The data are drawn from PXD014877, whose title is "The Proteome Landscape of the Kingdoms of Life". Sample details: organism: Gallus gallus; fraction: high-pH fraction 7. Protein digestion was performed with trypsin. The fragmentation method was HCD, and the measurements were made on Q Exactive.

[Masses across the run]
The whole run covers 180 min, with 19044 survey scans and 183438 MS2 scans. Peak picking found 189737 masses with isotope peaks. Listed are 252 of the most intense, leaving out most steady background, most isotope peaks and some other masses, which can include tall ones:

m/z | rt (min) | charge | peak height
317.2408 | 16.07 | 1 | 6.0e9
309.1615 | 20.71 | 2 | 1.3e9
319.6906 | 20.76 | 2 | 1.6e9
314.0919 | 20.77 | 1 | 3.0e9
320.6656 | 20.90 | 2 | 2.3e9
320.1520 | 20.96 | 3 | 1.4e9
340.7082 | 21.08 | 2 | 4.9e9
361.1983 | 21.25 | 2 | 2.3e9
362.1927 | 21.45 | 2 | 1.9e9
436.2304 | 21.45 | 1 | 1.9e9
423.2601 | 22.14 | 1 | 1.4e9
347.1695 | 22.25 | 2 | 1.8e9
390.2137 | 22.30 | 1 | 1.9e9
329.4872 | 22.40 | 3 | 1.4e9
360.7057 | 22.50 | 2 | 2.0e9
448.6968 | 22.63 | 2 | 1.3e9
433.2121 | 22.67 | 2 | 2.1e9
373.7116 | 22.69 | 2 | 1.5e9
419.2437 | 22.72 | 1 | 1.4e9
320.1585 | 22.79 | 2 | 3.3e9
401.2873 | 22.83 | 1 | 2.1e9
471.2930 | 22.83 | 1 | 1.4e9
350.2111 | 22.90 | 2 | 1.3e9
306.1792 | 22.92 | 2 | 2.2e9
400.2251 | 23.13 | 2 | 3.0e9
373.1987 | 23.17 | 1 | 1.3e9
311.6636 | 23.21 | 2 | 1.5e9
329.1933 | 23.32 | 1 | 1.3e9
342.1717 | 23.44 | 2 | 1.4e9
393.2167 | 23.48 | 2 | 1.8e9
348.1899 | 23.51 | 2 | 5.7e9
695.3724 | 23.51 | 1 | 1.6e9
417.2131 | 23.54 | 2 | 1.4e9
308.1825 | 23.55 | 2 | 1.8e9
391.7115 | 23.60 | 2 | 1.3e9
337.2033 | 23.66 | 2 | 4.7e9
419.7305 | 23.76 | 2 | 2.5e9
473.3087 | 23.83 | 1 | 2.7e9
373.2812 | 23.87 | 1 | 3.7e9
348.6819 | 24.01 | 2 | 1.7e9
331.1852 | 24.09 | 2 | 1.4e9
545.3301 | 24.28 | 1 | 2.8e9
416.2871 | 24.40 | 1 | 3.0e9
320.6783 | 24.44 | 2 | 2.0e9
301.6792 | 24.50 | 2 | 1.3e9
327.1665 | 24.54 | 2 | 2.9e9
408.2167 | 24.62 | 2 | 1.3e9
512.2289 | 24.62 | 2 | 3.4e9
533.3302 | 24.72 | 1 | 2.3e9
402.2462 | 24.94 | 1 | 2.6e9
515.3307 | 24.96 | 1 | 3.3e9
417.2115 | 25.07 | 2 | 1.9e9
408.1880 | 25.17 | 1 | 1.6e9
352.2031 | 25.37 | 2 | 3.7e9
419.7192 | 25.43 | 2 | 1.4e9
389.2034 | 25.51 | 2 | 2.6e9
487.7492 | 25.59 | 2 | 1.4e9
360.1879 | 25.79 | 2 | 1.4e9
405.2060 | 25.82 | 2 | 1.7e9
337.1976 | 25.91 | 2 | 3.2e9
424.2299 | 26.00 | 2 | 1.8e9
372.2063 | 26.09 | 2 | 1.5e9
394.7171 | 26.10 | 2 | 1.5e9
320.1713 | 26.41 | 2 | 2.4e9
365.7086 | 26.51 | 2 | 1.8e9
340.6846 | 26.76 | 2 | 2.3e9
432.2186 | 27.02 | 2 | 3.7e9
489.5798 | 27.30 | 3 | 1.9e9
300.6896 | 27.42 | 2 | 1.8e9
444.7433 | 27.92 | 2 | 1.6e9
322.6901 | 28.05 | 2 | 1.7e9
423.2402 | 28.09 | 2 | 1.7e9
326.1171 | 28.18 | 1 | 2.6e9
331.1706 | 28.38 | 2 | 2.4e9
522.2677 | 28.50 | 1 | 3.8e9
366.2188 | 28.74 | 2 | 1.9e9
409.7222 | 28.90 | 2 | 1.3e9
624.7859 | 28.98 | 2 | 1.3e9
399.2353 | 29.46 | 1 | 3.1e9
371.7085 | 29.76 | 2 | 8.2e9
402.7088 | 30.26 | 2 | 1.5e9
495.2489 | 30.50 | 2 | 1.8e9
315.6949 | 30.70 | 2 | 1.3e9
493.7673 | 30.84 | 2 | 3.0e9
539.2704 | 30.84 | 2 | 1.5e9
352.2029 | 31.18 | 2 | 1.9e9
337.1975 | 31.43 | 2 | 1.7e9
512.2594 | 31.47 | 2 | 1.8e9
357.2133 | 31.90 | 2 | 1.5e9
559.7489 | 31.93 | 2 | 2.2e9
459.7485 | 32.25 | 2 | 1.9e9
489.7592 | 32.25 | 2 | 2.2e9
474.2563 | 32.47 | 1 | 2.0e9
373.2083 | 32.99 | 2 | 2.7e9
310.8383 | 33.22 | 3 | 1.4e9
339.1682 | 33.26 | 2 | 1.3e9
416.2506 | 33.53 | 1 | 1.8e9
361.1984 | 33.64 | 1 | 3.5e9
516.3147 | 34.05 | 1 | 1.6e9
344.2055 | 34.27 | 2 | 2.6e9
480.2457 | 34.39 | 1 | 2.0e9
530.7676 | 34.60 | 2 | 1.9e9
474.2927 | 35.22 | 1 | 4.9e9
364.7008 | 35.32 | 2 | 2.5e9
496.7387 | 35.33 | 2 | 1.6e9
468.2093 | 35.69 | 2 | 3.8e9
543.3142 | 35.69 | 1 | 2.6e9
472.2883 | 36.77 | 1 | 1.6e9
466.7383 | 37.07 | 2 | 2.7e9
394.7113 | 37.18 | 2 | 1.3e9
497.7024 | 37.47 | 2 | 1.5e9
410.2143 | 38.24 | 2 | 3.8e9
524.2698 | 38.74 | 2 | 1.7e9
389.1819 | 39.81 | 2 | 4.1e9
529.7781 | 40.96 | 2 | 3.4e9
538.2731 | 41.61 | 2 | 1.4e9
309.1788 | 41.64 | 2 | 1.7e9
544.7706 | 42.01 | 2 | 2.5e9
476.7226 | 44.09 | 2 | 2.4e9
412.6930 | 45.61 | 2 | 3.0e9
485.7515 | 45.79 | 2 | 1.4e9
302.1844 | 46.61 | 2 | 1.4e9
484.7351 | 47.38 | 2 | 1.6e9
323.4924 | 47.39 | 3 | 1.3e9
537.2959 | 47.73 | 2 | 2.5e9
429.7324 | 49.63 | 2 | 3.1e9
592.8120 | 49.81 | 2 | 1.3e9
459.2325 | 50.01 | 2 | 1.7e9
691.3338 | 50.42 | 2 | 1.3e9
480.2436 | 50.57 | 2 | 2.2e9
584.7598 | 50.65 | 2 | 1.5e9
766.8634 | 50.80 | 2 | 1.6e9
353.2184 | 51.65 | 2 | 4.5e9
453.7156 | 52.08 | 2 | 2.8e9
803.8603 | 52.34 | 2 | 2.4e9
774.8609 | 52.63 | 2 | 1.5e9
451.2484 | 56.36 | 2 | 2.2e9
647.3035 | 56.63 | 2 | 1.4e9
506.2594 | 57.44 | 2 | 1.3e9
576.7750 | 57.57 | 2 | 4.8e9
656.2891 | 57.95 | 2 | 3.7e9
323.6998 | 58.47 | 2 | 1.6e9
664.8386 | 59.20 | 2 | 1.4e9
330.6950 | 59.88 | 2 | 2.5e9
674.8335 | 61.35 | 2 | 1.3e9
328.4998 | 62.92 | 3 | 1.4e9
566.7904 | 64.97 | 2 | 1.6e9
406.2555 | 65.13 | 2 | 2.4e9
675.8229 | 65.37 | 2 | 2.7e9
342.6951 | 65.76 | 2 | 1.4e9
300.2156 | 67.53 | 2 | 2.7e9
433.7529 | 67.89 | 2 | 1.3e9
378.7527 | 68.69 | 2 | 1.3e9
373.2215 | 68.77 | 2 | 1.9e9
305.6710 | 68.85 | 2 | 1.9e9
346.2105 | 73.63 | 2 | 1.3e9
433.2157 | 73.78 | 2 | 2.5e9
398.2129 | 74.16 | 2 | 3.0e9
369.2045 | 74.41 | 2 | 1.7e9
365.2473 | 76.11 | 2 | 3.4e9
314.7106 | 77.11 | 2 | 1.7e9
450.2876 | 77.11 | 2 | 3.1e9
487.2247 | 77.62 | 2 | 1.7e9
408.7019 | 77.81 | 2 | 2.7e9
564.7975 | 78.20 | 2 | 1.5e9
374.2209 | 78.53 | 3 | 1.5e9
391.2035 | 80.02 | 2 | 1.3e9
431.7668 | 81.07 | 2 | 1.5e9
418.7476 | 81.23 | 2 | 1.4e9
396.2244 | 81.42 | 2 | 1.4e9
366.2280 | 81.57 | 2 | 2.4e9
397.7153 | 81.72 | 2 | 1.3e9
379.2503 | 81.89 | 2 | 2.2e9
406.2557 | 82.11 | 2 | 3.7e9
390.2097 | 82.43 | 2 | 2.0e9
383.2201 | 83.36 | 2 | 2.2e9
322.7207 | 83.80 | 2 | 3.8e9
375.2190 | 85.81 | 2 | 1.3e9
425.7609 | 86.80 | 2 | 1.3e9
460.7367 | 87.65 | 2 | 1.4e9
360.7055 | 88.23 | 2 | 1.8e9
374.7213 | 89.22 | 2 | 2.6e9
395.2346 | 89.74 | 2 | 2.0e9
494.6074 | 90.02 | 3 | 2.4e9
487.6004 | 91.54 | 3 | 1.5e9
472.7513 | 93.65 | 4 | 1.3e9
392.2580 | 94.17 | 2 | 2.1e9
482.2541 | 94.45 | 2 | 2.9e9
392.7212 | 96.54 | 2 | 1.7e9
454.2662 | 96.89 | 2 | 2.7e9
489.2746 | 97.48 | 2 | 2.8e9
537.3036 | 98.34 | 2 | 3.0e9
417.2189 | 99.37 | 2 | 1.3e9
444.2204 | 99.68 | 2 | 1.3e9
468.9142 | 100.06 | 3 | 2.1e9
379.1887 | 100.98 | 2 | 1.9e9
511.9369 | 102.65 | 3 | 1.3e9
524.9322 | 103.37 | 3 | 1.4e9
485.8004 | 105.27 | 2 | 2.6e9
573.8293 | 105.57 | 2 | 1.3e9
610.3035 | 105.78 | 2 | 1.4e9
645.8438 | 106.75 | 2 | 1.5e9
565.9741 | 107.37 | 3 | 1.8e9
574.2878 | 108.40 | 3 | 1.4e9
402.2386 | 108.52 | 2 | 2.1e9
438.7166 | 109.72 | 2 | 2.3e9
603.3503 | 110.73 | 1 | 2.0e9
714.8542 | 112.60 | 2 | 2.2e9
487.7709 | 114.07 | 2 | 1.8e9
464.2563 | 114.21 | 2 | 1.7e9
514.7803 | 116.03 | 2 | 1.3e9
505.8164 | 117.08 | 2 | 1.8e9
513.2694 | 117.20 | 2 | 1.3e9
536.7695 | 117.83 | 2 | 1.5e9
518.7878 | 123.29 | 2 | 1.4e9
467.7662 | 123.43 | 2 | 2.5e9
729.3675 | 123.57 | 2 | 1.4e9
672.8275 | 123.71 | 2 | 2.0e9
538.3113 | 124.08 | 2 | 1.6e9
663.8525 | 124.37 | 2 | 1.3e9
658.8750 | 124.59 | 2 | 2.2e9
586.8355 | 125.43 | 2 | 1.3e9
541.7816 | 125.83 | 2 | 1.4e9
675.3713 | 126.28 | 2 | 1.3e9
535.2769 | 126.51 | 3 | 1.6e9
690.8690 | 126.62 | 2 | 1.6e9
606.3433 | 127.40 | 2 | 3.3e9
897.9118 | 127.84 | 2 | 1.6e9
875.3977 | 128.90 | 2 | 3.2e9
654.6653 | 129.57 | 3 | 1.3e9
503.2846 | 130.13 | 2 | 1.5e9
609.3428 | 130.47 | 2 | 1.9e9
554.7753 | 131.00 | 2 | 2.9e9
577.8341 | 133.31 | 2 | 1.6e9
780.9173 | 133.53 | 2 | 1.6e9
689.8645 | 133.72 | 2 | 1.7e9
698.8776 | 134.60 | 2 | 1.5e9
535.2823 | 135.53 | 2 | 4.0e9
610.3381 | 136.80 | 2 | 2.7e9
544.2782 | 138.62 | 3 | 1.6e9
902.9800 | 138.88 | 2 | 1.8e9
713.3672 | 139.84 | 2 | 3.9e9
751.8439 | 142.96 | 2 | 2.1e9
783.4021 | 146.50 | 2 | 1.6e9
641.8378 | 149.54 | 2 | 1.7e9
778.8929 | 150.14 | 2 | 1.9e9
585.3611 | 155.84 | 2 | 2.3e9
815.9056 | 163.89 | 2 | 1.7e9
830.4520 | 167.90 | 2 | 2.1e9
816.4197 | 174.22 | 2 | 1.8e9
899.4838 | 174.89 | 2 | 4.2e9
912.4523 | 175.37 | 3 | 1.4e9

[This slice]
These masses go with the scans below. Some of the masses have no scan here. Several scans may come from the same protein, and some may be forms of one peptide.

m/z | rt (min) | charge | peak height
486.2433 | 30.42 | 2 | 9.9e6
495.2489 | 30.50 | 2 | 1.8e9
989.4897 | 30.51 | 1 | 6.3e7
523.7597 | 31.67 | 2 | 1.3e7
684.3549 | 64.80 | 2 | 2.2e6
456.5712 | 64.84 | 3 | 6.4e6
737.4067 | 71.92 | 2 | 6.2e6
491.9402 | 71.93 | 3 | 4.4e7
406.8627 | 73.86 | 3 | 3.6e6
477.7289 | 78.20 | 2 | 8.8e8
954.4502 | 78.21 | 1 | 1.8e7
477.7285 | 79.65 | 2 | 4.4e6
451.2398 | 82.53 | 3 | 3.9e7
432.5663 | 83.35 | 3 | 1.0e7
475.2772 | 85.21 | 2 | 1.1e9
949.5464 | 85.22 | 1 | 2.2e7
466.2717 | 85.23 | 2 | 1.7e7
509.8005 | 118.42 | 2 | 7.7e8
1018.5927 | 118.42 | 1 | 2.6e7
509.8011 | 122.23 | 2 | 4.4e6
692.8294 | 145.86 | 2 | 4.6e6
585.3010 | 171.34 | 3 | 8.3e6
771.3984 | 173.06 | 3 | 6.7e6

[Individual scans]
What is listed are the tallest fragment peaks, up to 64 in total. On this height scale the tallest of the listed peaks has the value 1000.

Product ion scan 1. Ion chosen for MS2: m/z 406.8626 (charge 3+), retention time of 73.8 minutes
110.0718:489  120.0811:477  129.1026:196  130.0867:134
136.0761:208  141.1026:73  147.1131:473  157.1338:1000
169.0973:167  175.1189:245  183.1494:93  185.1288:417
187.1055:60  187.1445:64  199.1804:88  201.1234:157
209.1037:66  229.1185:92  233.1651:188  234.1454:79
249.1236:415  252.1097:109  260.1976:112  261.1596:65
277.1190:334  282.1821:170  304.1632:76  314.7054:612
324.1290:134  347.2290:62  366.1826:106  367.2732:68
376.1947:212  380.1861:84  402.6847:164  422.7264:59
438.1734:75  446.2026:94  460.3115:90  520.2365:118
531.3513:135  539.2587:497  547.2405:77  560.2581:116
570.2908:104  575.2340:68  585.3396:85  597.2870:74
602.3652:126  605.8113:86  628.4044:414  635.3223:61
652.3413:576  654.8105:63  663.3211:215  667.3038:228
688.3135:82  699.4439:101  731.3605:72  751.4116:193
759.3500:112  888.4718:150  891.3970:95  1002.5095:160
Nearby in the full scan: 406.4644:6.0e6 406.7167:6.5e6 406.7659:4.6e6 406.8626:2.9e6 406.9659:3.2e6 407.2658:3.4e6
Proposed peptide: VDLSHFSEER
ID confidence: 0.99
Source protein: Farnesyl pyrophosphate synthase (FDPS, P08836)
Interpreted peaks:
110.0718 H immonium
120.0811 F immonium
175.1189 y1
187.1055 a2
252.1097 y4-NH3²⁺
304.1632 y2
402.6847 y6²⁺
446.2026 y7²⁺
520.2365 y4
560.2581 y9²⁺
667.3038 y5
891.3970 y7

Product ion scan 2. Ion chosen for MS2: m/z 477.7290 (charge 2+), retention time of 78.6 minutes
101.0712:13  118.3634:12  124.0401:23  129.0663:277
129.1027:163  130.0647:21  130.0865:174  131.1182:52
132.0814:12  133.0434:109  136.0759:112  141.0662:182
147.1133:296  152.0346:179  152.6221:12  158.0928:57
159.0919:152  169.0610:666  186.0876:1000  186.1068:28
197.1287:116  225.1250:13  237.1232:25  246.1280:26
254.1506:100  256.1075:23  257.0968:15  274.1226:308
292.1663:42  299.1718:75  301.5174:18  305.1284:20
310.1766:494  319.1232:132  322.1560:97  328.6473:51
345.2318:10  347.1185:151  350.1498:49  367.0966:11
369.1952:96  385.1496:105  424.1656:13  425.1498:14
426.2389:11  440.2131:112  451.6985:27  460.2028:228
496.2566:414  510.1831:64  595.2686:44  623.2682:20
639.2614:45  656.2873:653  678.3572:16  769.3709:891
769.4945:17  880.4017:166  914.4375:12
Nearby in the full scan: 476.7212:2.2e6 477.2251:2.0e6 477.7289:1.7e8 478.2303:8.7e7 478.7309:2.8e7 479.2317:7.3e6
Proposed peptide: GQLC(+57.02)WYK
ID confidence: 0.95
Source protein: Farnesyl pyrophosphate synthase (FDPS, P08836)
Interpreted peaks:
101.0712 Q immonium
129.1027 y1-H2O
130.0865 y1-NH3
133.0434 C(cam) immonium
136.0759 Y immonium
147.1133 y1
158.0928 a2
159.0919 W immonium
169.0610 b2-NH3
186.0876 b2
246.1280 LC(+57.02)-CO internal
274.1226 LC(+57.02) internal
292.1663 y2-H2O
299.1718 b3
310.1766 y2
319.1232 C(+57.02)W-CO internal
322.1560 WY-CO internal
328.6473 y4²⁺
347.1185 C(+57.02)W internal
350.1498 WY internal
460.2028 LC(+57.02)W internal
496.2566 y3
510.1831 C(+57.02)WY internal
623.2682 LC(+57.02)WY internal
639.2614 y4-NH3
656.2873 y4
769.3709 y5
880.4017 y6-NH3

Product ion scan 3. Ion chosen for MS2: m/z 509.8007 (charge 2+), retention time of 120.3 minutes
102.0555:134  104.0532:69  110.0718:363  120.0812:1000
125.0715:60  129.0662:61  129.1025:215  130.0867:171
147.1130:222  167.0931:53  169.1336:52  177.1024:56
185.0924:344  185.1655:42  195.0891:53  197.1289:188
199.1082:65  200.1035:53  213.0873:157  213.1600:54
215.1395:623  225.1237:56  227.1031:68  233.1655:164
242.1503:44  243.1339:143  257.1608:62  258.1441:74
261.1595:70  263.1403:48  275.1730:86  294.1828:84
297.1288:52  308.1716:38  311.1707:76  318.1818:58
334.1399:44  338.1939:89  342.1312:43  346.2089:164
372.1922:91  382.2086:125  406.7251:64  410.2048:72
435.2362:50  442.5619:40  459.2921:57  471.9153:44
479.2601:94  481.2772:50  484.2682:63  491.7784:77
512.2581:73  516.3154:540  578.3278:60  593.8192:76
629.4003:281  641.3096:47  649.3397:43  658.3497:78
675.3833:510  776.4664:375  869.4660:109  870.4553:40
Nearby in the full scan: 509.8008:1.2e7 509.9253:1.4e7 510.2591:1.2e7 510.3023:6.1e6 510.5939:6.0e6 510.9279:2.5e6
Proposed peptide: EIFLGLAQK
ID confidence: 0.99
Source protein: Farnesyl pyrophosphate synthase (FDPS, P08836)
Interpreted peaks:
102.0555 a1
120.0812 F immonium
129.1025 y1-H2O
130.0867 y1-NH3
147.1130 y1
200.1035 AQ internal
215.1395 a2
225.1237 b2-H2O
233.1655 IF-CO internal
242.1503 GLA internal
243.1339 b2
257.1608 y2-H2O
258.1441 y2-NH3
261.1595 IF internal
275.1730 y2
318.1818 FLG internal
346.2089 y3
372.1922 b3-H2O
459.2921 y4
516.3154 y5
629.4003 y6
776.4664 y7
Probable co-eluting peptide: DPEGFLGHPVNAFK (3+), giving b2 213.0873, y2 294.1828, b3 342.1312, y4 479.2601, y5 578.3278, y6 675.3833, y8 869.4660

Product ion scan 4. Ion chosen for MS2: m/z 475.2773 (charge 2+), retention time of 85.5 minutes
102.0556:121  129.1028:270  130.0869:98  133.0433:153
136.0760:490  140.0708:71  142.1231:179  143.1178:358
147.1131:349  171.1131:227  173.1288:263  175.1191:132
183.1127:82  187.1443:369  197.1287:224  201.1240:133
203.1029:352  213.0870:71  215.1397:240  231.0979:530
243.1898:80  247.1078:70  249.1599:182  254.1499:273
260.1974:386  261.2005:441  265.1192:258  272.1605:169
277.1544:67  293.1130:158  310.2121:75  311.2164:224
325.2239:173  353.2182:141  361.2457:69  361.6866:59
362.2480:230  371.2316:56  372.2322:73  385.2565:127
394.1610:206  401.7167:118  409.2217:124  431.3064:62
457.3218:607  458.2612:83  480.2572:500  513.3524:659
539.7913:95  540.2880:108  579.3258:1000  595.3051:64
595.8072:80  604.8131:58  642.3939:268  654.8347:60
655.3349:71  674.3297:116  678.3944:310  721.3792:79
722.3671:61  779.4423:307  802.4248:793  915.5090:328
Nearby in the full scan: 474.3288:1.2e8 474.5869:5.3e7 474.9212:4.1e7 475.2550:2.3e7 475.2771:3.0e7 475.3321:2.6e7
Proposed peptide: GLTVVAAYR
ID confidence: 0.99
Source protein: Farnesyl pyrophosphate synthase (FDPS, P08836)
Interpreted peaks:
136.0760 Y immonium
143.1178 a2
171.1131 b2
175.1191 y1
254.1499 b3-H2O
272.1605 b3
353.2182 b4-H2O
371.2316 b4
409.2217 y3
480.2572 y4
579.3258 y5
678.3944 y6
779.4423 y7

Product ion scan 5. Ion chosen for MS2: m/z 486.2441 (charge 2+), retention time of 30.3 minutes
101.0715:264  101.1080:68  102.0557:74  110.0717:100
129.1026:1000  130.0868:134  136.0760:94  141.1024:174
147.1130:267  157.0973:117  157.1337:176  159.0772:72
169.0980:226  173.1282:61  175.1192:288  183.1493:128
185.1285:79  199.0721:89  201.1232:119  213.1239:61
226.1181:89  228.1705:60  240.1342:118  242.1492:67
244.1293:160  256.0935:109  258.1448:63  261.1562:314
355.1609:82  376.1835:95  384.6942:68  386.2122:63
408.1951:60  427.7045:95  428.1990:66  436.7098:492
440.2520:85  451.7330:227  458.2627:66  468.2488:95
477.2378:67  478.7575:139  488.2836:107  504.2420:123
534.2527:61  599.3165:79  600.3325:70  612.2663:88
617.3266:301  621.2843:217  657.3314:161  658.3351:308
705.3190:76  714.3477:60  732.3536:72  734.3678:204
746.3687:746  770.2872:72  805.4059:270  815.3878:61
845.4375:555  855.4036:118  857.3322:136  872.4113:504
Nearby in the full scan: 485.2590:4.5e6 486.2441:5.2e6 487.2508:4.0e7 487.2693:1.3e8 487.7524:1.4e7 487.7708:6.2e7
Proposed peptide: VGTD(-18.01)IQDNK
ID confidence: 0.70
Next best: VGT(-18.01)DIQDNK, probability 0.15
The doubt is over which residue is modified.
Source protein: Farnesyl pyrophosphate synthase (FDPS, P08836)
Interpreted peaks for the first candidate:
101.0715 Q immonium
101.1080 K immonium
129.1026 a2
130.0868 y1-NH3
147.1130 y1
157.0973 b2
159.0772 GT internal
199.0721 TD(-18.01) internal
240.1342 b3-H2O
242.1492 IQ internal
244.1293 y2-NH3
256.0935 GTD(-18.01) internal
258.1448 b3
261.1562 y2
355.1609 b4
376.1835 y3
408.1951 y7²⁺
427.7045 y8-H2O²⁺
428.1990 y8-NH3²⁺
436.7098 y8²⁺
440.2520 a5
468.2488 b5
477.2378 p-H2O²⁺
504.2420 y4
599.3165 y5-H2O
617.3266 y5
714.3477 y6
815.3878 y7
872.4113 y8

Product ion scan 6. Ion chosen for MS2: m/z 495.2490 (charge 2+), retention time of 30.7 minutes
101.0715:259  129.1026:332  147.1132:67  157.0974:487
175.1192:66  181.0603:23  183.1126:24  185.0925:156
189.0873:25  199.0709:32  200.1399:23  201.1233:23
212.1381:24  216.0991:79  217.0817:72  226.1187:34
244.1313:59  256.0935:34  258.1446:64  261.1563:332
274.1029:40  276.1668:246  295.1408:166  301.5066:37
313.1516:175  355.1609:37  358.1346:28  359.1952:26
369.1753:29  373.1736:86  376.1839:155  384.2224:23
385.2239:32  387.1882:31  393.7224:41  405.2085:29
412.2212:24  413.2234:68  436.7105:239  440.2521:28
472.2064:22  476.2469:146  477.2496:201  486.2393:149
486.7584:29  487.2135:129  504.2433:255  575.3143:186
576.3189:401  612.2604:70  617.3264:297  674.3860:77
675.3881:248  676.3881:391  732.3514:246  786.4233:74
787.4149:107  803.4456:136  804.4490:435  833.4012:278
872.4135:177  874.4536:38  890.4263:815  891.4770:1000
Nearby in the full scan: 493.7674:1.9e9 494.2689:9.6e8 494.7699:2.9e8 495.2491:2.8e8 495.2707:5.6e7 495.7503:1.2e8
Proposed peptide: VGTDIQDNK
ID confidence: 0.99
Source protein: Farnesyl pyrophosphate synthase (FDPS, P08836)
Interpreted peaks:
101.0715 Q immonium
129.1026 a2
147.1132 y1
157.0974 b2
189.0873 TD-CO internal
199.0709 TD-H2O internal
217.0817 TD internal
244.1313 y2-NH3
256.0935 GTD-H2O internal
258.1446 b3
261.1563 y2
274.1029 GTD internal
355.1609 b4-H2O
358.1346 QDN internal
373.1736 b4
376.1839 y3
387.1882 GTDI internal
436.7105 y8-H2O²⁺
472.2064 DIQD internal
486.2393 p-H2O²⁺
487.2135 y4-NH3
504.2433 y4
617.3264 y5
732.3514 y6
833.4012 y7
872.4135 y8-H2O
890.4263 y8

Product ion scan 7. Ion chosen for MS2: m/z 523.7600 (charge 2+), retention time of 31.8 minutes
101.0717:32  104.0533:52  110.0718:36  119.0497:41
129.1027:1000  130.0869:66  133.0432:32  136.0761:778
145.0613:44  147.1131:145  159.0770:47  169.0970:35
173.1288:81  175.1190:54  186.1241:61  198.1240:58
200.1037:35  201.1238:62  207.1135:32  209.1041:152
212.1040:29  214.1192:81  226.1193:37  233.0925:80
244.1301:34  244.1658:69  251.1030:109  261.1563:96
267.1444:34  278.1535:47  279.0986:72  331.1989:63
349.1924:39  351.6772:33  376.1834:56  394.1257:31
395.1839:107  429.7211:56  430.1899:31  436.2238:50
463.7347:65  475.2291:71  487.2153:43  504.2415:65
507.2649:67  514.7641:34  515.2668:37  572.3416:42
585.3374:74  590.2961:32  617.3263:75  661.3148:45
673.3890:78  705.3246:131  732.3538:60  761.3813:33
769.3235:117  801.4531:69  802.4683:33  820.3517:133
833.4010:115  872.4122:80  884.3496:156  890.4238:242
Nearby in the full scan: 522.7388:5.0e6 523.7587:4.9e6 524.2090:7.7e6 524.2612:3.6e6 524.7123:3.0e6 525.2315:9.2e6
Compared with scan 6, the neutral mass is about 57.02 Da heavier. Shared peaks include that scan's y1, y2, y3, y4, y5, y6, y7 and y8. Moved by the same mass: that scan's b2 to 214.1192, b4 to 430.1899.
Proposed peptide: (+57.02)-VGTDIQDNK
ID confidence: 0.85
Next best: another sequence or form, probability 0.15
Source protein: Farnesyl pyrophosphate synthase (FDPS, P08836)
Interpreted peaks:
101.0717 Q immonium
129.1027 a1
130.0869 y1-NH3
147.1131 y1
159.0770 GT internal
186.1241 a2
214.1192 b2
244.1301 y2-NH3
261.1563 y2
376.1834 y3
430.1899 b4
487.2153 y4-NH3
504.2415 y4
617.3263 y5
732.3538 y6
833.4010 y7
872.4122 y8-H2O
890.4238 y8

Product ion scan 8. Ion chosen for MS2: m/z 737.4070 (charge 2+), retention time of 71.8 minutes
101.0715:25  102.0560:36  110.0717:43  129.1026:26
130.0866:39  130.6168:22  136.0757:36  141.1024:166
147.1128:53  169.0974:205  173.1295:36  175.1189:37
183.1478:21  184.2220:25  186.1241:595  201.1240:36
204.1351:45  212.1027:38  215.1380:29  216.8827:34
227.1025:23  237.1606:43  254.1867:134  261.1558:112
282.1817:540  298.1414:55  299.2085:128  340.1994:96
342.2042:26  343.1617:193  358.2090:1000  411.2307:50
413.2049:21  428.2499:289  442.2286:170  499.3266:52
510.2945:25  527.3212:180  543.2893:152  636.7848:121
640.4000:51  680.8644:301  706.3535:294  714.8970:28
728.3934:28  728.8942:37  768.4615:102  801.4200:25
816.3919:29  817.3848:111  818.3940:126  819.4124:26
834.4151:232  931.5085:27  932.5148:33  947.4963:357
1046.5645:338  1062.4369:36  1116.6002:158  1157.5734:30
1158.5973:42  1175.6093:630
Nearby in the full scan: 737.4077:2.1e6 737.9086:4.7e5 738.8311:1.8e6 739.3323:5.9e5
Proposed peptide: LK(+57.02)EVLQYNAPGGK
ID confidence: 0.75
Next best: another sequence or form, probability 0.25
Source protein: Farnesyl pyrophosphate synthase (FDPS, P08836), if the peptide is right
Interpreted peaks:
101.0715 Q immonium
102.0560 E immonium
129.1026 y1-H2O
130.0866 y1-NH3
136.0757 Y immonium
141.1024 AP-CO internal
147.1128 y1
169.0974 AP internal
186.1241 y2-H2O
204.1351 y2
212.1027 PGG internal
261.1558 y3
282.1817 b2-NH3
299.2085 b2
340.1994 y4-H2O
342.2042 EVL internal
358.2090 y4
428.2499 b3
499.3266 a4
510.2945 b4-NH3
527.3212 b4
543.2893 y6
640.4000 b5
680.8644 y12²⁺
706.3535 y7
728.8942 p-NH3²⁺
768.4615 b6
817.3848 y8-NH3
834.4151 y8
947.4963 y9
1046.5645 y10
1116.6002 b9
1175.6093 y11

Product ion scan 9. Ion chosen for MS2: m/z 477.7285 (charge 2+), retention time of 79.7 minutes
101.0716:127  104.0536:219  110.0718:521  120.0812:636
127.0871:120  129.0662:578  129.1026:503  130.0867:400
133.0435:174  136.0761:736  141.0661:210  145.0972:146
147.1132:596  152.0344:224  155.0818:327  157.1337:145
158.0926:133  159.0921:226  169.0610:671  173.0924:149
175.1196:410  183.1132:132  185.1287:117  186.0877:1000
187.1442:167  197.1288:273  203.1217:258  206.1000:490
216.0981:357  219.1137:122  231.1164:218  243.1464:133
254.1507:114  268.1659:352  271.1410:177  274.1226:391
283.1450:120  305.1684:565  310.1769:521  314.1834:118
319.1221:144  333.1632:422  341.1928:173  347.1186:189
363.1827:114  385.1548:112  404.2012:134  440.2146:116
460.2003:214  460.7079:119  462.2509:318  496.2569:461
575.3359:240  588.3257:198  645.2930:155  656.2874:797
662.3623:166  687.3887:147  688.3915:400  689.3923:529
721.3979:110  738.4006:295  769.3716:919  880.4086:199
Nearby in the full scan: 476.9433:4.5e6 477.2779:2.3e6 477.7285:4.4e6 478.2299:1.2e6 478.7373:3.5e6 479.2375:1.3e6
The same precursor as scan 2. Shared peaks include that scan's b2, y1, y2, y3, y4 and y5.
Proposed peptide: GQLC(+57.02)WYK
ID confidence: 0.99
Source protein: Farnesyl pyrophosphate synthase (FDPS, P08836)
Interpreted peaks:
101.0716 Q immonium
129.1026 y1-H2O
130.0867 y1-NH3
133.0435 C(cam) immonium
136.0761 Y immonium
147.1132 y1
158.0926 a2
159.0921 W immonium
169.0610 b2-NH3
186.0877 b2
310.1769 y2
460.2003 LC(+57.02)W internal
496.2569 y3
656.2874 y4
769.3716 y5
880.4086 y6-NH3

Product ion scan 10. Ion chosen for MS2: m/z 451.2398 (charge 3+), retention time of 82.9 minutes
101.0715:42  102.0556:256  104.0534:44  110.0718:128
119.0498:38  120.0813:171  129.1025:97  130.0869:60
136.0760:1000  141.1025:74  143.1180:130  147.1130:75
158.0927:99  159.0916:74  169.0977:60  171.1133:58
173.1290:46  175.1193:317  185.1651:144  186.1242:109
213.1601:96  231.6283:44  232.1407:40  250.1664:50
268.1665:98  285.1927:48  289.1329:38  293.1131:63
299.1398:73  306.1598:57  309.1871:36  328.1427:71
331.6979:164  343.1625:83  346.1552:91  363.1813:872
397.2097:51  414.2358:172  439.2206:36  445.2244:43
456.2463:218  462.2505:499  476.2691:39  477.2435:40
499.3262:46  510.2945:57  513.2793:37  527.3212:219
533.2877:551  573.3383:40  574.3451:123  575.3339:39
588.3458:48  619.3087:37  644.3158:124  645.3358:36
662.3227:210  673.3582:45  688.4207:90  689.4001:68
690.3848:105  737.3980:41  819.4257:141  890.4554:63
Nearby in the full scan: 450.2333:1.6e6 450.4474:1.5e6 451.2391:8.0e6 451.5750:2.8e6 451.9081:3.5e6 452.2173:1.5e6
Proposed peptide: VK(+57.02)ELYEAVGMR
ID confidence: 0.45
Next best: (+57.02)-VKELYEAVGMR, probability 0.30; another sequence or form, probability 0.25
The doubt is over which residue is modified.
Source protein: Farnesyl pyrophosphate synthase (FDPS, P08836), if the peptide is right
Interpreted peaks for the first candidate:
102.0556 E immonium
104.0534 M immonium
136.0760 Y immonium
143.1180 AV-CO internal
158.0927 y1-NH3
171.1133 AV internal
175.1193 y1
231.6283 y4²⁺
268.1665 b2-NH3
285.1927 b2
289.1329 y2-NH3
293.1131 YE internal
306.1598 y2
346.1552 y3-NH3
363.1813 y3
397.2097 b3-NH3
414.2358 b3
445.2244 y4-NH3
462.2505 y4
499.3262 a4
510.2945 b4-NH3
527.3212 b4
533.2877 y5
644.3158 y6-H2O
673.3582 b5-NH3
690.3848 b5
819.4257 b6
890.4554 b7

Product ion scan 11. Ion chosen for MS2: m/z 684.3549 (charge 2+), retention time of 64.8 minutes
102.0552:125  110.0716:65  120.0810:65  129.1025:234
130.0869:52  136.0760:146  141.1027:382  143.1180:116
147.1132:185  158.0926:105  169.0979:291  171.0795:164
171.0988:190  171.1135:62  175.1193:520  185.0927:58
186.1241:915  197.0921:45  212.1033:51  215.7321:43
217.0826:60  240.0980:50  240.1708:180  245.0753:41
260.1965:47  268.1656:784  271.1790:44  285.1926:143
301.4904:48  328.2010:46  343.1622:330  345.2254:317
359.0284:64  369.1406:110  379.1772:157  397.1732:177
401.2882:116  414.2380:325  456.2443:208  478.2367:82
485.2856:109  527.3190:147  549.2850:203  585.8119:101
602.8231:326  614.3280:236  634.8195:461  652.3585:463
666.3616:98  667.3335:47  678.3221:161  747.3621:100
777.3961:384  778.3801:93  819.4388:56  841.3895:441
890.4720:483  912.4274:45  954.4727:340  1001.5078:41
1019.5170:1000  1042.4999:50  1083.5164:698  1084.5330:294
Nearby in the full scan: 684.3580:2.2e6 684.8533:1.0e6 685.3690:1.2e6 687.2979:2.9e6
Proposed peptide: VK(+57.02)ELYEAVGM(+15.99)R
ID confidence: 0.75
Next best: another sequence or form, probability 0.25
Source protein: Farnesyl pyrophosphate synthase (FDPS, P08836), if the peptide is right
Interpreted peaks:
102.0552 E immonium
136.0760 Y immonium
158.0926 y1-NH3
175.1193 y1
268.1656 b2-NH3
285.1926 b2
379.1772 y3
414.2380 b3
485.2856 y5-CH4SO
527.3190 b4
549.2850 y5
602.8231 y10-CH4SO²⁺
614.3280 y6-CH4SO
634.8195 y10²⁺
652.3585 p-CH4SO²⁺
678.3221 y6
777.3961 y7-CH4SO
841.3895 y7
890.4720 b7
954.4727 y8
1019.5170 y9-CH4SO
1083.5164 y9

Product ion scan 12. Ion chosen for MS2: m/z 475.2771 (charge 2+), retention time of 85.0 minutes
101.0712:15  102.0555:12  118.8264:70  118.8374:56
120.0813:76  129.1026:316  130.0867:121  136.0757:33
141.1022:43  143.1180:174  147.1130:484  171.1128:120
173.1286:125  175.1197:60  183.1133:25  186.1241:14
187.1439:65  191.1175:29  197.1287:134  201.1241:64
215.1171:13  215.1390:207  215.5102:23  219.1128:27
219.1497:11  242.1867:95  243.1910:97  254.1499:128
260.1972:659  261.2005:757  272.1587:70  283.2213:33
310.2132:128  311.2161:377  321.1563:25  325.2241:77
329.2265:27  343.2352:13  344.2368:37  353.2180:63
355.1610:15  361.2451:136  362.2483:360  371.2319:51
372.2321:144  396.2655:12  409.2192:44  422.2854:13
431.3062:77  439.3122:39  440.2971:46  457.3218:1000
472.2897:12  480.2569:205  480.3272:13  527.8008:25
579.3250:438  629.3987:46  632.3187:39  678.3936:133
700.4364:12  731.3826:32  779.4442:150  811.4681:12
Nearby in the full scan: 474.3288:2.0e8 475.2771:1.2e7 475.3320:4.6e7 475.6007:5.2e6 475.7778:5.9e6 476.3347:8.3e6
The same precursor as scan 4. The peaks in common include scan 4's b3, b4, y1, y3, y4, y5, y6 and y7.
Proposed peptide: GLTVVAAYR
ID confidence: 0.99
Source protein: Farnesyl pyrophosphate synthase (FDPS, P08836)
Interpreted peaks:
136.0757 Y immonium
143.1180 a2
171.1128 b2
175.1197 y1
254.1499 b3-H2O
272.1587 b3
321.1563 y2-NH3
343.2352 a4
353.2180 b4-H2O
371.2319 b4
409.2192 y3
480.2569 y4
579.3250 y5
678.3936 y6
779.4442 y7

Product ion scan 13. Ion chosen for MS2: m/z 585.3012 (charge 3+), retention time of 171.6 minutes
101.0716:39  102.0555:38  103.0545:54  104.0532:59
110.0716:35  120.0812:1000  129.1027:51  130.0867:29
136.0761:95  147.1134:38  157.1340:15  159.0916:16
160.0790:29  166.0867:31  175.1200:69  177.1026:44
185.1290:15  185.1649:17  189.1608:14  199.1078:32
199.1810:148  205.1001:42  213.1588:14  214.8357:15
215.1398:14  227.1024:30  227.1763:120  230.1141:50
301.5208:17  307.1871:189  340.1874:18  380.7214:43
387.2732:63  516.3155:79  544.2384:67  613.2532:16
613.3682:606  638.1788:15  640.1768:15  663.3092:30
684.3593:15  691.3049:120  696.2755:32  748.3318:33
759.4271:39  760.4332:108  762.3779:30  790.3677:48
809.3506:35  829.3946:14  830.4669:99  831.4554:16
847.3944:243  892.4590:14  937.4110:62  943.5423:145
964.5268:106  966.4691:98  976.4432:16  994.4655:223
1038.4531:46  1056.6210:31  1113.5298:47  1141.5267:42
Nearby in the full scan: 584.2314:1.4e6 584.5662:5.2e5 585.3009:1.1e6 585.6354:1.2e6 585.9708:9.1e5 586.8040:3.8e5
Proposed peptide: EREEFVGFFPQ(+0.98)IVR
ID confidence: 0.99
Source protein: Farnesyl pyrophosphate synthase (FDPS, P08836)
Interpreted peaks:
102.0555 a1
120.0812 F immonium
175.1200 y1
185.1649 IV-CO internal
199.1078 PQ(+0.98)-CO internal
213.1588 IV internal
227.1024 PQ(+0.98) internal
307.1871 y5²⁺
340.1874 PQ(+0.98)I internal
380.7214 y6²⁺
387.2732 y3
516.3155 y4
544.2384 b4
613.3682 y5
663.3092 a5
691.3049 b5
760.4332 y6
762.3779 a6
790.3677 b6
847.3944 b7
964.5268 y8
966.4691 a8
976.4432 b8-H2O
994.4655 b8
1141.5267 b9

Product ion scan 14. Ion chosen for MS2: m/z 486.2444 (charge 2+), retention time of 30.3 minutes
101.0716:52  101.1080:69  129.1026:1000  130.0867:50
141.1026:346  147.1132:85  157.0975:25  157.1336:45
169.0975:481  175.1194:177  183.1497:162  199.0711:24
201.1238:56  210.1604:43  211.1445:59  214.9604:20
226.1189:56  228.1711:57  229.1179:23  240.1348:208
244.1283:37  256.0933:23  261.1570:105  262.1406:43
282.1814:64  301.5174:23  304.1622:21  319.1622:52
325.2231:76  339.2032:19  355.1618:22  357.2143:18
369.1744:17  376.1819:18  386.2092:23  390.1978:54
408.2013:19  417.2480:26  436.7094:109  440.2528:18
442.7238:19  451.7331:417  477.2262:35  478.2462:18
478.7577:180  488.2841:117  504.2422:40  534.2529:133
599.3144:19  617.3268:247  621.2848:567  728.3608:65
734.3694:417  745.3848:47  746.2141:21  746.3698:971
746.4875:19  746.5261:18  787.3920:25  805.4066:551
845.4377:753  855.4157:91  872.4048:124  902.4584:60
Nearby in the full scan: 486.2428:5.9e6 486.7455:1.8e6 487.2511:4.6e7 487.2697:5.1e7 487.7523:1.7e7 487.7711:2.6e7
Relative to scan 6, this peptide measures about 18.01 Da lighter. Shared peaks include scan 6's b2, y1, y2, y3, y4 and y5. Moved by the same mass: scan 6's b4 to 355.1618, y8 to 872.4048.
Proposed peptide: VGTD(-18.01)IQDNK
ID confidence: 0.75
Next best: VGT(-18.01)DIQDNK, probability 0.15
The doubt is over which residue is modified.
Source protein: Farnesyl pyrophosphate synthase (FDPS, P08836)
Interpreted peaks for the first candidate:
101.0716 Q immonium
101.1080 K immonium
129.1026 a2
130.0867 y1-NH3
147.1132 y1
157.0975 b2
240.1348 b3-H2O
244.1283 y2-NH3
256.0933 GTD(-18.01) internal
261.1570 y2
355.1618 b4
376.1819 y3
408.2013 y7²⁺
436.7094 y8²⁺
504.2422 y4
599.3144 y5-H2O
617.3268 y5
872.4048 y8

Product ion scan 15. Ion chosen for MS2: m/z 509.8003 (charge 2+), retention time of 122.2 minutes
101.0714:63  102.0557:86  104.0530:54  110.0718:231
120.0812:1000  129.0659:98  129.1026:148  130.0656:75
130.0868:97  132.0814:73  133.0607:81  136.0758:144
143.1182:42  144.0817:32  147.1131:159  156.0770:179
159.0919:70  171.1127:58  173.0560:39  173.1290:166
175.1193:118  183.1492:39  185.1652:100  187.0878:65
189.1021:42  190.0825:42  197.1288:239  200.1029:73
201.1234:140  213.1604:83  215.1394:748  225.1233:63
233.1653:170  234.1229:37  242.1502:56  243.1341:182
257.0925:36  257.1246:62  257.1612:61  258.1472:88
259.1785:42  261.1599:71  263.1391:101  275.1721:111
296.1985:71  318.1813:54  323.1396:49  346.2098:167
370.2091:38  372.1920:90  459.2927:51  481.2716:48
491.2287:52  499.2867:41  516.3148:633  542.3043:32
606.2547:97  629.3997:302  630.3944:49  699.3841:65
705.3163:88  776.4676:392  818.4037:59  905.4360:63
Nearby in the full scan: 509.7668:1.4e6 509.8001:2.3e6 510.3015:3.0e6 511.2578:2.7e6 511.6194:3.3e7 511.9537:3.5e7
The same precursor as scan 3, but 2 min later. Shared peaks include that scan's b2, y1, y2, y3, y4, y5, y6 and y7.
Proposed peptide: EIFLGLAQK
ID confidence: 0.99
Source protein: Farnesyl pyrophosphate synthase (FDPS, P08836)
Interpreted peaks:
101.0714 Q immonium
102.0557 a1
120.0812 F immonium
129.1026 y1-H2O
130.0868 y1-NH3
143.1182 LG-CO internal
147.1131 y1
171.1127 LG internal
200.1029 AQ internal
215.1394 a2
225.1233 b2-H2O
233.1653 IF-CO internal
242.1502 GLA internal
243.1341 b2
257.1612 y2-H2O
258.1472 y2-NH3
261.1599 IF internal
275.1721 y2
318.1813 FLG internal
346.2098 y3
370.2091 GLAQ internal
372.1920 b3-H2O
459.2927 y4
499.2867 y5-NH3
516.3148 y5
629.3997 y6
776.4676 y7

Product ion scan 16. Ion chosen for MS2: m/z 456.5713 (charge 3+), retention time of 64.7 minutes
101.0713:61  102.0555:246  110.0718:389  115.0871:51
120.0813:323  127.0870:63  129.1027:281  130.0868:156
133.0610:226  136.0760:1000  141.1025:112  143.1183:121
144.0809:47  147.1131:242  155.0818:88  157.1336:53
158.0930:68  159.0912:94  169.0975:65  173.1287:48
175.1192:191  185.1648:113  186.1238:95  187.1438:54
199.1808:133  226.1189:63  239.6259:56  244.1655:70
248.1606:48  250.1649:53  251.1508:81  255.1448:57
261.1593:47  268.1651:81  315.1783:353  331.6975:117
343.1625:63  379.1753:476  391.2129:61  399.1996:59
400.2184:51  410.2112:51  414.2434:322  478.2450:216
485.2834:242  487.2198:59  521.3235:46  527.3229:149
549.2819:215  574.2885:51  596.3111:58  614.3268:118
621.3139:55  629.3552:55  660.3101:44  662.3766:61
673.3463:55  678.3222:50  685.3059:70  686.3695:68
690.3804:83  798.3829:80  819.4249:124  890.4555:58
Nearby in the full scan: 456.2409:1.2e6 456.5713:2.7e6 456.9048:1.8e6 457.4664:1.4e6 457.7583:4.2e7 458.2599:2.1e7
Proposed peptide: VK(+57.02)ELYEAVGM(+15.99)R
ID confidence: 0.60
Next best: (+57.02)-VKELYEAVGM(+15.99)R, probability 0.10; another sequence or form, probability 0.30
The doubt is over which residue is modified.
Source protein: Farnesyl pyrophosphate synthase (FDPS, P08836), if the peptide is right
Interpreted peaks for the first candidate:
102.0555 E immonium
136.0760 Y immonium
158.0930 y1-NH3
175.1192 y1
239.6259 y4²⁺
268.1651 b2-NH3
315.1783 y3-CH4SO
379.1753 y3
410.2112 b6²⁺
414.2434 y4-CH4SO
478.2450 y4
485.2834 y5-CH4SO
527.3229 b4
549.2819 y5
614.3268 y6-CH4SO
660.3101 y6-H2O
678.3222 y6
690.3804 b5
819.4249 b6
890.4555 b7

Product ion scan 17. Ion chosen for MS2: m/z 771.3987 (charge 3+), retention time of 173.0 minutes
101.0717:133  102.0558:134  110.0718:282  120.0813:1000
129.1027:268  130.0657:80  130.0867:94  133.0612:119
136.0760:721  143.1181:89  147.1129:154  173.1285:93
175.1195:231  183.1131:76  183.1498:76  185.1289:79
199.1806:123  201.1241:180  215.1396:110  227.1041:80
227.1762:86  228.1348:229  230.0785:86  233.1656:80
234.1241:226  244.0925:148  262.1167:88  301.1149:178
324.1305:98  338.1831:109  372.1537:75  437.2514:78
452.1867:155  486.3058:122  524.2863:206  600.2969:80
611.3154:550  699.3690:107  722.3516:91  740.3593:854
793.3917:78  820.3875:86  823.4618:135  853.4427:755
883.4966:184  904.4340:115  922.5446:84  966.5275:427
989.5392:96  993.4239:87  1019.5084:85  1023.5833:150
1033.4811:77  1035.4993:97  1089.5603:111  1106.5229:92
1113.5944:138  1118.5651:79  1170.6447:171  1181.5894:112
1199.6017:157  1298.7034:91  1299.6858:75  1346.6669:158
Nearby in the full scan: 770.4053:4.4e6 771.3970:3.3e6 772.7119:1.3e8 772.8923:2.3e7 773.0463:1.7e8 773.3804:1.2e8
Proposed peptide: KEGVGLDAINDSFLLESSVYR
ID confidence: 0.99
Source protein: Farnesyl pyrophosphate synthase (FDPS, P08836)
Interpreted peaks:
102.0558 E immonium
120.0813 F immonium
136.0760 Y immonium
175.1195 y1
185.1289 AI internal
199.1806 LL-CO internal
227.1762 LL internal
228.1348 IN internal
230.0785 ND internal
338.1831 y2
437.2514 y3
524.2863 y4
600.2969 b12²⁺
611.3154 y5
699.3690 b7
722.3516 y6-H2O
740.3593 y6
853.4427 y7
883.4966 b9
966.5275 y8
1019.5084 y19-NH3²⁺
1113.5944 y9
1181.5894 b12-H2O
1199.6017 b12
1346.6669 b13

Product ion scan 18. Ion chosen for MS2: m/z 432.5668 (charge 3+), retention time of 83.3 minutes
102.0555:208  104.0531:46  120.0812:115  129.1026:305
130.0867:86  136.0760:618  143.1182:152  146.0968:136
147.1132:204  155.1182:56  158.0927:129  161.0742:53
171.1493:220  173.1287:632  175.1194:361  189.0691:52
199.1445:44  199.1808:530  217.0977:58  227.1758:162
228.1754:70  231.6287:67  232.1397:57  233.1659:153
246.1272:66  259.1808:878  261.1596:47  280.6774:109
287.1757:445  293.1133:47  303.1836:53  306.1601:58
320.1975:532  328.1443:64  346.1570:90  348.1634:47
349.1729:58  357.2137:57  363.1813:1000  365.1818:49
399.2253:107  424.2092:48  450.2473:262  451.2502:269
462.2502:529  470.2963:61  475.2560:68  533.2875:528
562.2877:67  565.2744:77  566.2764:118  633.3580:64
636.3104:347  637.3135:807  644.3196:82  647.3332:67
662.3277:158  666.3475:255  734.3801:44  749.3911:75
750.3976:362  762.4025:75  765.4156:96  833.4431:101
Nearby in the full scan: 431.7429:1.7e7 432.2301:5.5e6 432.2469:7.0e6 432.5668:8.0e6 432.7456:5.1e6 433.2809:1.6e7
Proposed peptide: VKELYEAVGMR isolated at M+1
ID confidence: 0.99
Source protein: Farnesyl pyrophosphate synthase (FDPS, P08836)
Interpreted peaks:
102.0555 E immonium
104.0531 M immonium
136.0760 Y immonium
158.0927 y1-NH3
175.1194 y1
231.6287 y4²⁺
306.1601 y2
346.1570 y3-NH3
357.2137 b3
363.1813 y3
462.2502 y4
470.2963 b4
533.2875 y5
633.3580 b5
644.3196 y6-H2O
662.3277 y6
762.4025 b6
833.4431 b7

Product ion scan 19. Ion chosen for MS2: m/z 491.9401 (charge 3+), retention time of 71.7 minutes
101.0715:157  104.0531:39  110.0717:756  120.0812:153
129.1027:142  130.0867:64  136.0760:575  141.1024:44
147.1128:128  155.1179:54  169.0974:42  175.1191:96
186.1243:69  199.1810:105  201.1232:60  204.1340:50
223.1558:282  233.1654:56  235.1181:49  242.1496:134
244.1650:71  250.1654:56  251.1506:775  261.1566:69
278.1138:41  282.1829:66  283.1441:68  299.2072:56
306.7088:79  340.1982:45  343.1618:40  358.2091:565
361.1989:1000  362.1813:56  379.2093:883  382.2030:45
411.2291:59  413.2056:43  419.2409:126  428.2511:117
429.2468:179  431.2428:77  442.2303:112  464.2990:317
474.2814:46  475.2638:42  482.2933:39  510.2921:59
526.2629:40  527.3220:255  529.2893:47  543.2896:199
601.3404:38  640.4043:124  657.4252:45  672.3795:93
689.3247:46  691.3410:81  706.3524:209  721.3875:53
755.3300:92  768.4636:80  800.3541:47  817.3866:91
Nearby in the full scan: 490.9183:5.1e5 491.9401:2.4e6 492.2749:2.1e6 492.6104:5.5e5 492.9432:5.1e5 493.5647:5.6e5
Proposed peptide: LK(+57.02)EVLQYNAPGGK
ID confidence: 0.65
Next best: (+57.02)-LKEVLQYNAPGGK, probability 0.10; another sequence or form, probability 0.25
The doubt is over which residue is modified.
Source protein: Farnesyl pyrophosphate synthase (FDPS, P08836), if the peptide is right
Interpreted peaks for the first candidate:
101.0715 Q immonium
129.1027 y1-H2O
130.0867 y1-NH3
136.0760 Y immonium
141.1024 b2-H2O²⁺
147.1128 y1
186.1243 y2-H2O
204.1340 y2
261.1566 y3
282.1829 b2-NH3
299.2072 b2
340.1982 y4-H2O
358.2091 y4
411.2291 b3-NH3
428.2511 b3
429.2468 y5
510.2921 b4-NH3
526.2629 y6-NH3
527.3220 b4
543.2896 y6
640.4043 b5
689.3247 y7-NH3
706.3524 y7
768.4636 b6
817.3866 y8-NH3

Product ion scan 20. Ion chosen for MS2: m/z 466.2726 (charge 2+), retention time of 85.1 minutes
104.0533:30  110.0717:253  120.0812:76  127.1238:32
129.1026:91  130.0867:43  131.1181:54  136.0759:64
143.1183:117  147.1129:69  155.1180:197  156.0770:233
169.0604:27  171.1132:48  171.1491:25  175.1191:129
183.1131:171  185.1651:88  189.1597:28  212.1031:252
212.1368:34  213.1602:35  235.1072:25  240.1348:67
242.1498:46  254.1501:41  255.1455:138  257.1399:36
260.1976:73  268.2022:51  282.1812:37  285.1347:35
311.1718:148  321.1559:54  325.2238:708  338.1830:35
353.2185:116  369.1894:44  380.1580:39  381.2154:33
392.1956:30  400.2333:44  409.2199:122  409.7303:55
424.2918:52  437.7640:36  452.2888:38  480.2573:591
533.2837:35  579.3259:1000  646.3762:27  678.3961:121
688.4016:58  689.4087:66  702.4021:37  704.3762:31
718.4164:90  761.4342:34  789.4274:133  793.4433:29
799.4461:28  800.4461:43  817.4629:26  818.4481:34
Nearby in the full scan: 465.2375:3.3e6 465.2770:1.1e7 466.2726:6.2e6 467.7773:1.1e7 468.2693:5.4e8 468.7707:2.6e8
Relative to scan 12, this peptide measures about 18.01 Da lighter. The peaks in common include scan 12's b2, y1, y3, y4, y5 and y6. Shifted by that mass: that scan's b3 to 254.1501, b4 to 353.2185, y7 to 761.4342.
Proposed peptide: GLT(-18.01)VVAAYR
ID confidence: 0.90
Source protein: Farnesyl pyrophosphate synthase (FDPS, P08836)
Interpreted peaks:
136.0759 Y immonium
143.1183 a2
171.1132 b2
175.1191 y1
242.1498 VAA internal
254.1501 b3
282.1812 T(-18.01)VV internal
321.1559 y2-NH3
325.2238 a4
338.1830 y2
353.2185 b4
381.2154 y7²⁺
392.1956 y3-NH3
409.2199 y3
424.2918 a5
437.7640 y8²⁺
452.2888 b5
480.2573 y4
579.3259 y5
678.3961 y6
761.4342 y7

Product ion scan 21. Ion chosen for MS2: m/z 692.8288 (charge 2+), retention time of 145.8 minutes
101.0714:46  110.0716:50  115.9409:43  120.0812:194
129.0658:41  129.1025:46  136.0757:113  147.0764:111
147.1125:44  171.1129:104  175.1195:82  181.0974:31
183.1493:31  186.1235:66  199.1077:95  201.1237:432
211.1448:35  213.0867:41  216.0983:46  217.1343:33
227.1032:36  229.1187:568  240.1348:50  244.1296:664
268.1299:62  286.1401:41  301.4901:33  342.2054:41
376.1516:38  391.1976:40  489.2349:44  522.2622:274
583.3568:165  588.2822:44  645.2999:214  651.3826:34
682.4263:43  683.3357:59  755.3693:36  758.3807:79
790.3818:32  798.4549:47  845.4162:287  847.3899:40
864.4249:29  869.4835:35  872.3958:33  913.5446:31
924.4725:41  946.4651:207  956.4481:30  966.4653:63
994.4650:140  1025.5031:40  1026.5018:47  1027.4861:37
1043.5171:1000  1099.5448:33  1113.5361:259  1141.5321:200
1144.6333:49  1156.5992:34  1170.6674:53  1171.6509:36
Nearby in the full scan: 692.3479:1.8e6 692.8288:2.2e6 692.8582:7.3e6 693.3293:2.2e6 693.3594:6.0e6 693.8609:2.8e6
Relative to scan 13, the neutral mass is about 369.24 Da lighter. Shared peaks include scan 13's b7, b8 and b9. Moved by the same mass: scan 13's y4 to 147.0764 (y1 here), y5 to 244.1296 (y2 here), y6 to 391.1976 (y3 here).
Proposed peptide: EREEFVGFFPQ
ID confidence: 0.98
Source protein: Farnesyl pyrophosphate synthase (FDPS, P08836)
Interpreted peaks:
101.0714 Q immonium
120.0812 F immonium
129.0658 y1-H2O
147.0764 y1
227.1032 y2-NH3
244.1296 y2
391.1976 y3
847.3899 b7
966.4653 a8
994.4650 b8
1113.5361 a9
1141.5321 b9

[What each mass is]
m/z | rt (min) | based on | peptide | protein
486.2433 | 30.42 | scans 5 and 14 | VGTD(-18.01)IQDNK (site uncertain) | FDPS
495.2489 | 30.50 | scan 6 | VGTDIQDNK | FDPS
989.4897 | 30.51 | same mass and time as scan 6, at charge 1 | VGTDIQDNK | FDPS
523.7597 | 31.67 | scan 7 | (+57.02)-VGTDIQDNK | FDPS
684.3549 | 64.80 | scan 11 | VK(+57.02)ELYEAVGM(+15.99)R (uncertain) | FDPS, if the peptide is right
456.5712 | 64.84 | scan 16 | VK(+57.02)ELYEAVGM(+15.99)R (uncertain) | FDPS, if the peptide is right
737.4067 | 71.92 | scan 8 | LK(+57.02)EVLQYNAPGGK (uncertain) | FDPS, if the peptide is right
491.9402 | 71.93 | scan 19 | LK(+57.02)EVLQYNAPGGK (uncertain) | FDPS, if the peptide is right
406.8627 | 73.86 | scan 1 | VDLSHFSEER | FDPS
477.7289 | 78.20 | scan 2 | GQLC(+57.02)WYK | FDPS
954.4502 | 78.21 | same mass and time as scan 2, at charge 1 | GQLC(+57.02)WYK | FDPS
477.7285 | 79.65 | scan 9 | GQLC(+57.02)WYK | FDPS
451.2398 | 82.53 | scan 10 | VK(+57.02)ELYEAVGMR (only a guess) | FDPS, if the peptide is right
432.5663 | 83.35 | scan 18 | VKELYEAVGMR isolated at M+1 | FDPS
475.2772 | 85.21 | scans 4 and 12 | GLTVVAAYR | FDPS
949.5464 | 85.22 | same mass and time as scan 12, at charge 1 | GLTVVAAYR | FDPS
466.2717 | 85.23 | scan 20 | GLT(-18.01)VVAAYR | FDPS
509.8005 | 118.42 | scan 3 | EIFLGLAQK | FDPS
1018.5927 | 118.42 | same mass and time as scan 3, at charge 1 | EIFLGLAQK | FDPS
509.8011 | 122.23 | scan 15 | EIFLGLAQK | FDPS
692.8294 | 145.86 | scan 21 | EREEFVGFFPQ | FDPS
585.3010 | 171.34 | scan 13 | EREEFVGFFPQ(+0.98)IVR | FDPS
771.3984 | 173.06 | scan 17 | KEGVGLDAINDSFLLESSVYR | FDPS

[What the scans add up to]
- Scans 1, 2, 3, 4, 5, 6, 7, 9, 12, 13, 14, 15, 17, 18, 20 and 21: 9 peptides of Farnesyl pyrophosphate synthase (FDPS, P08836). These scans cover residues 27-40, 75-83, 128-155, 197-206, 272-280, 315-325 and 353-361 of its 367 residues. Scans 8, 10, 11, 16 and 19 may belong here too.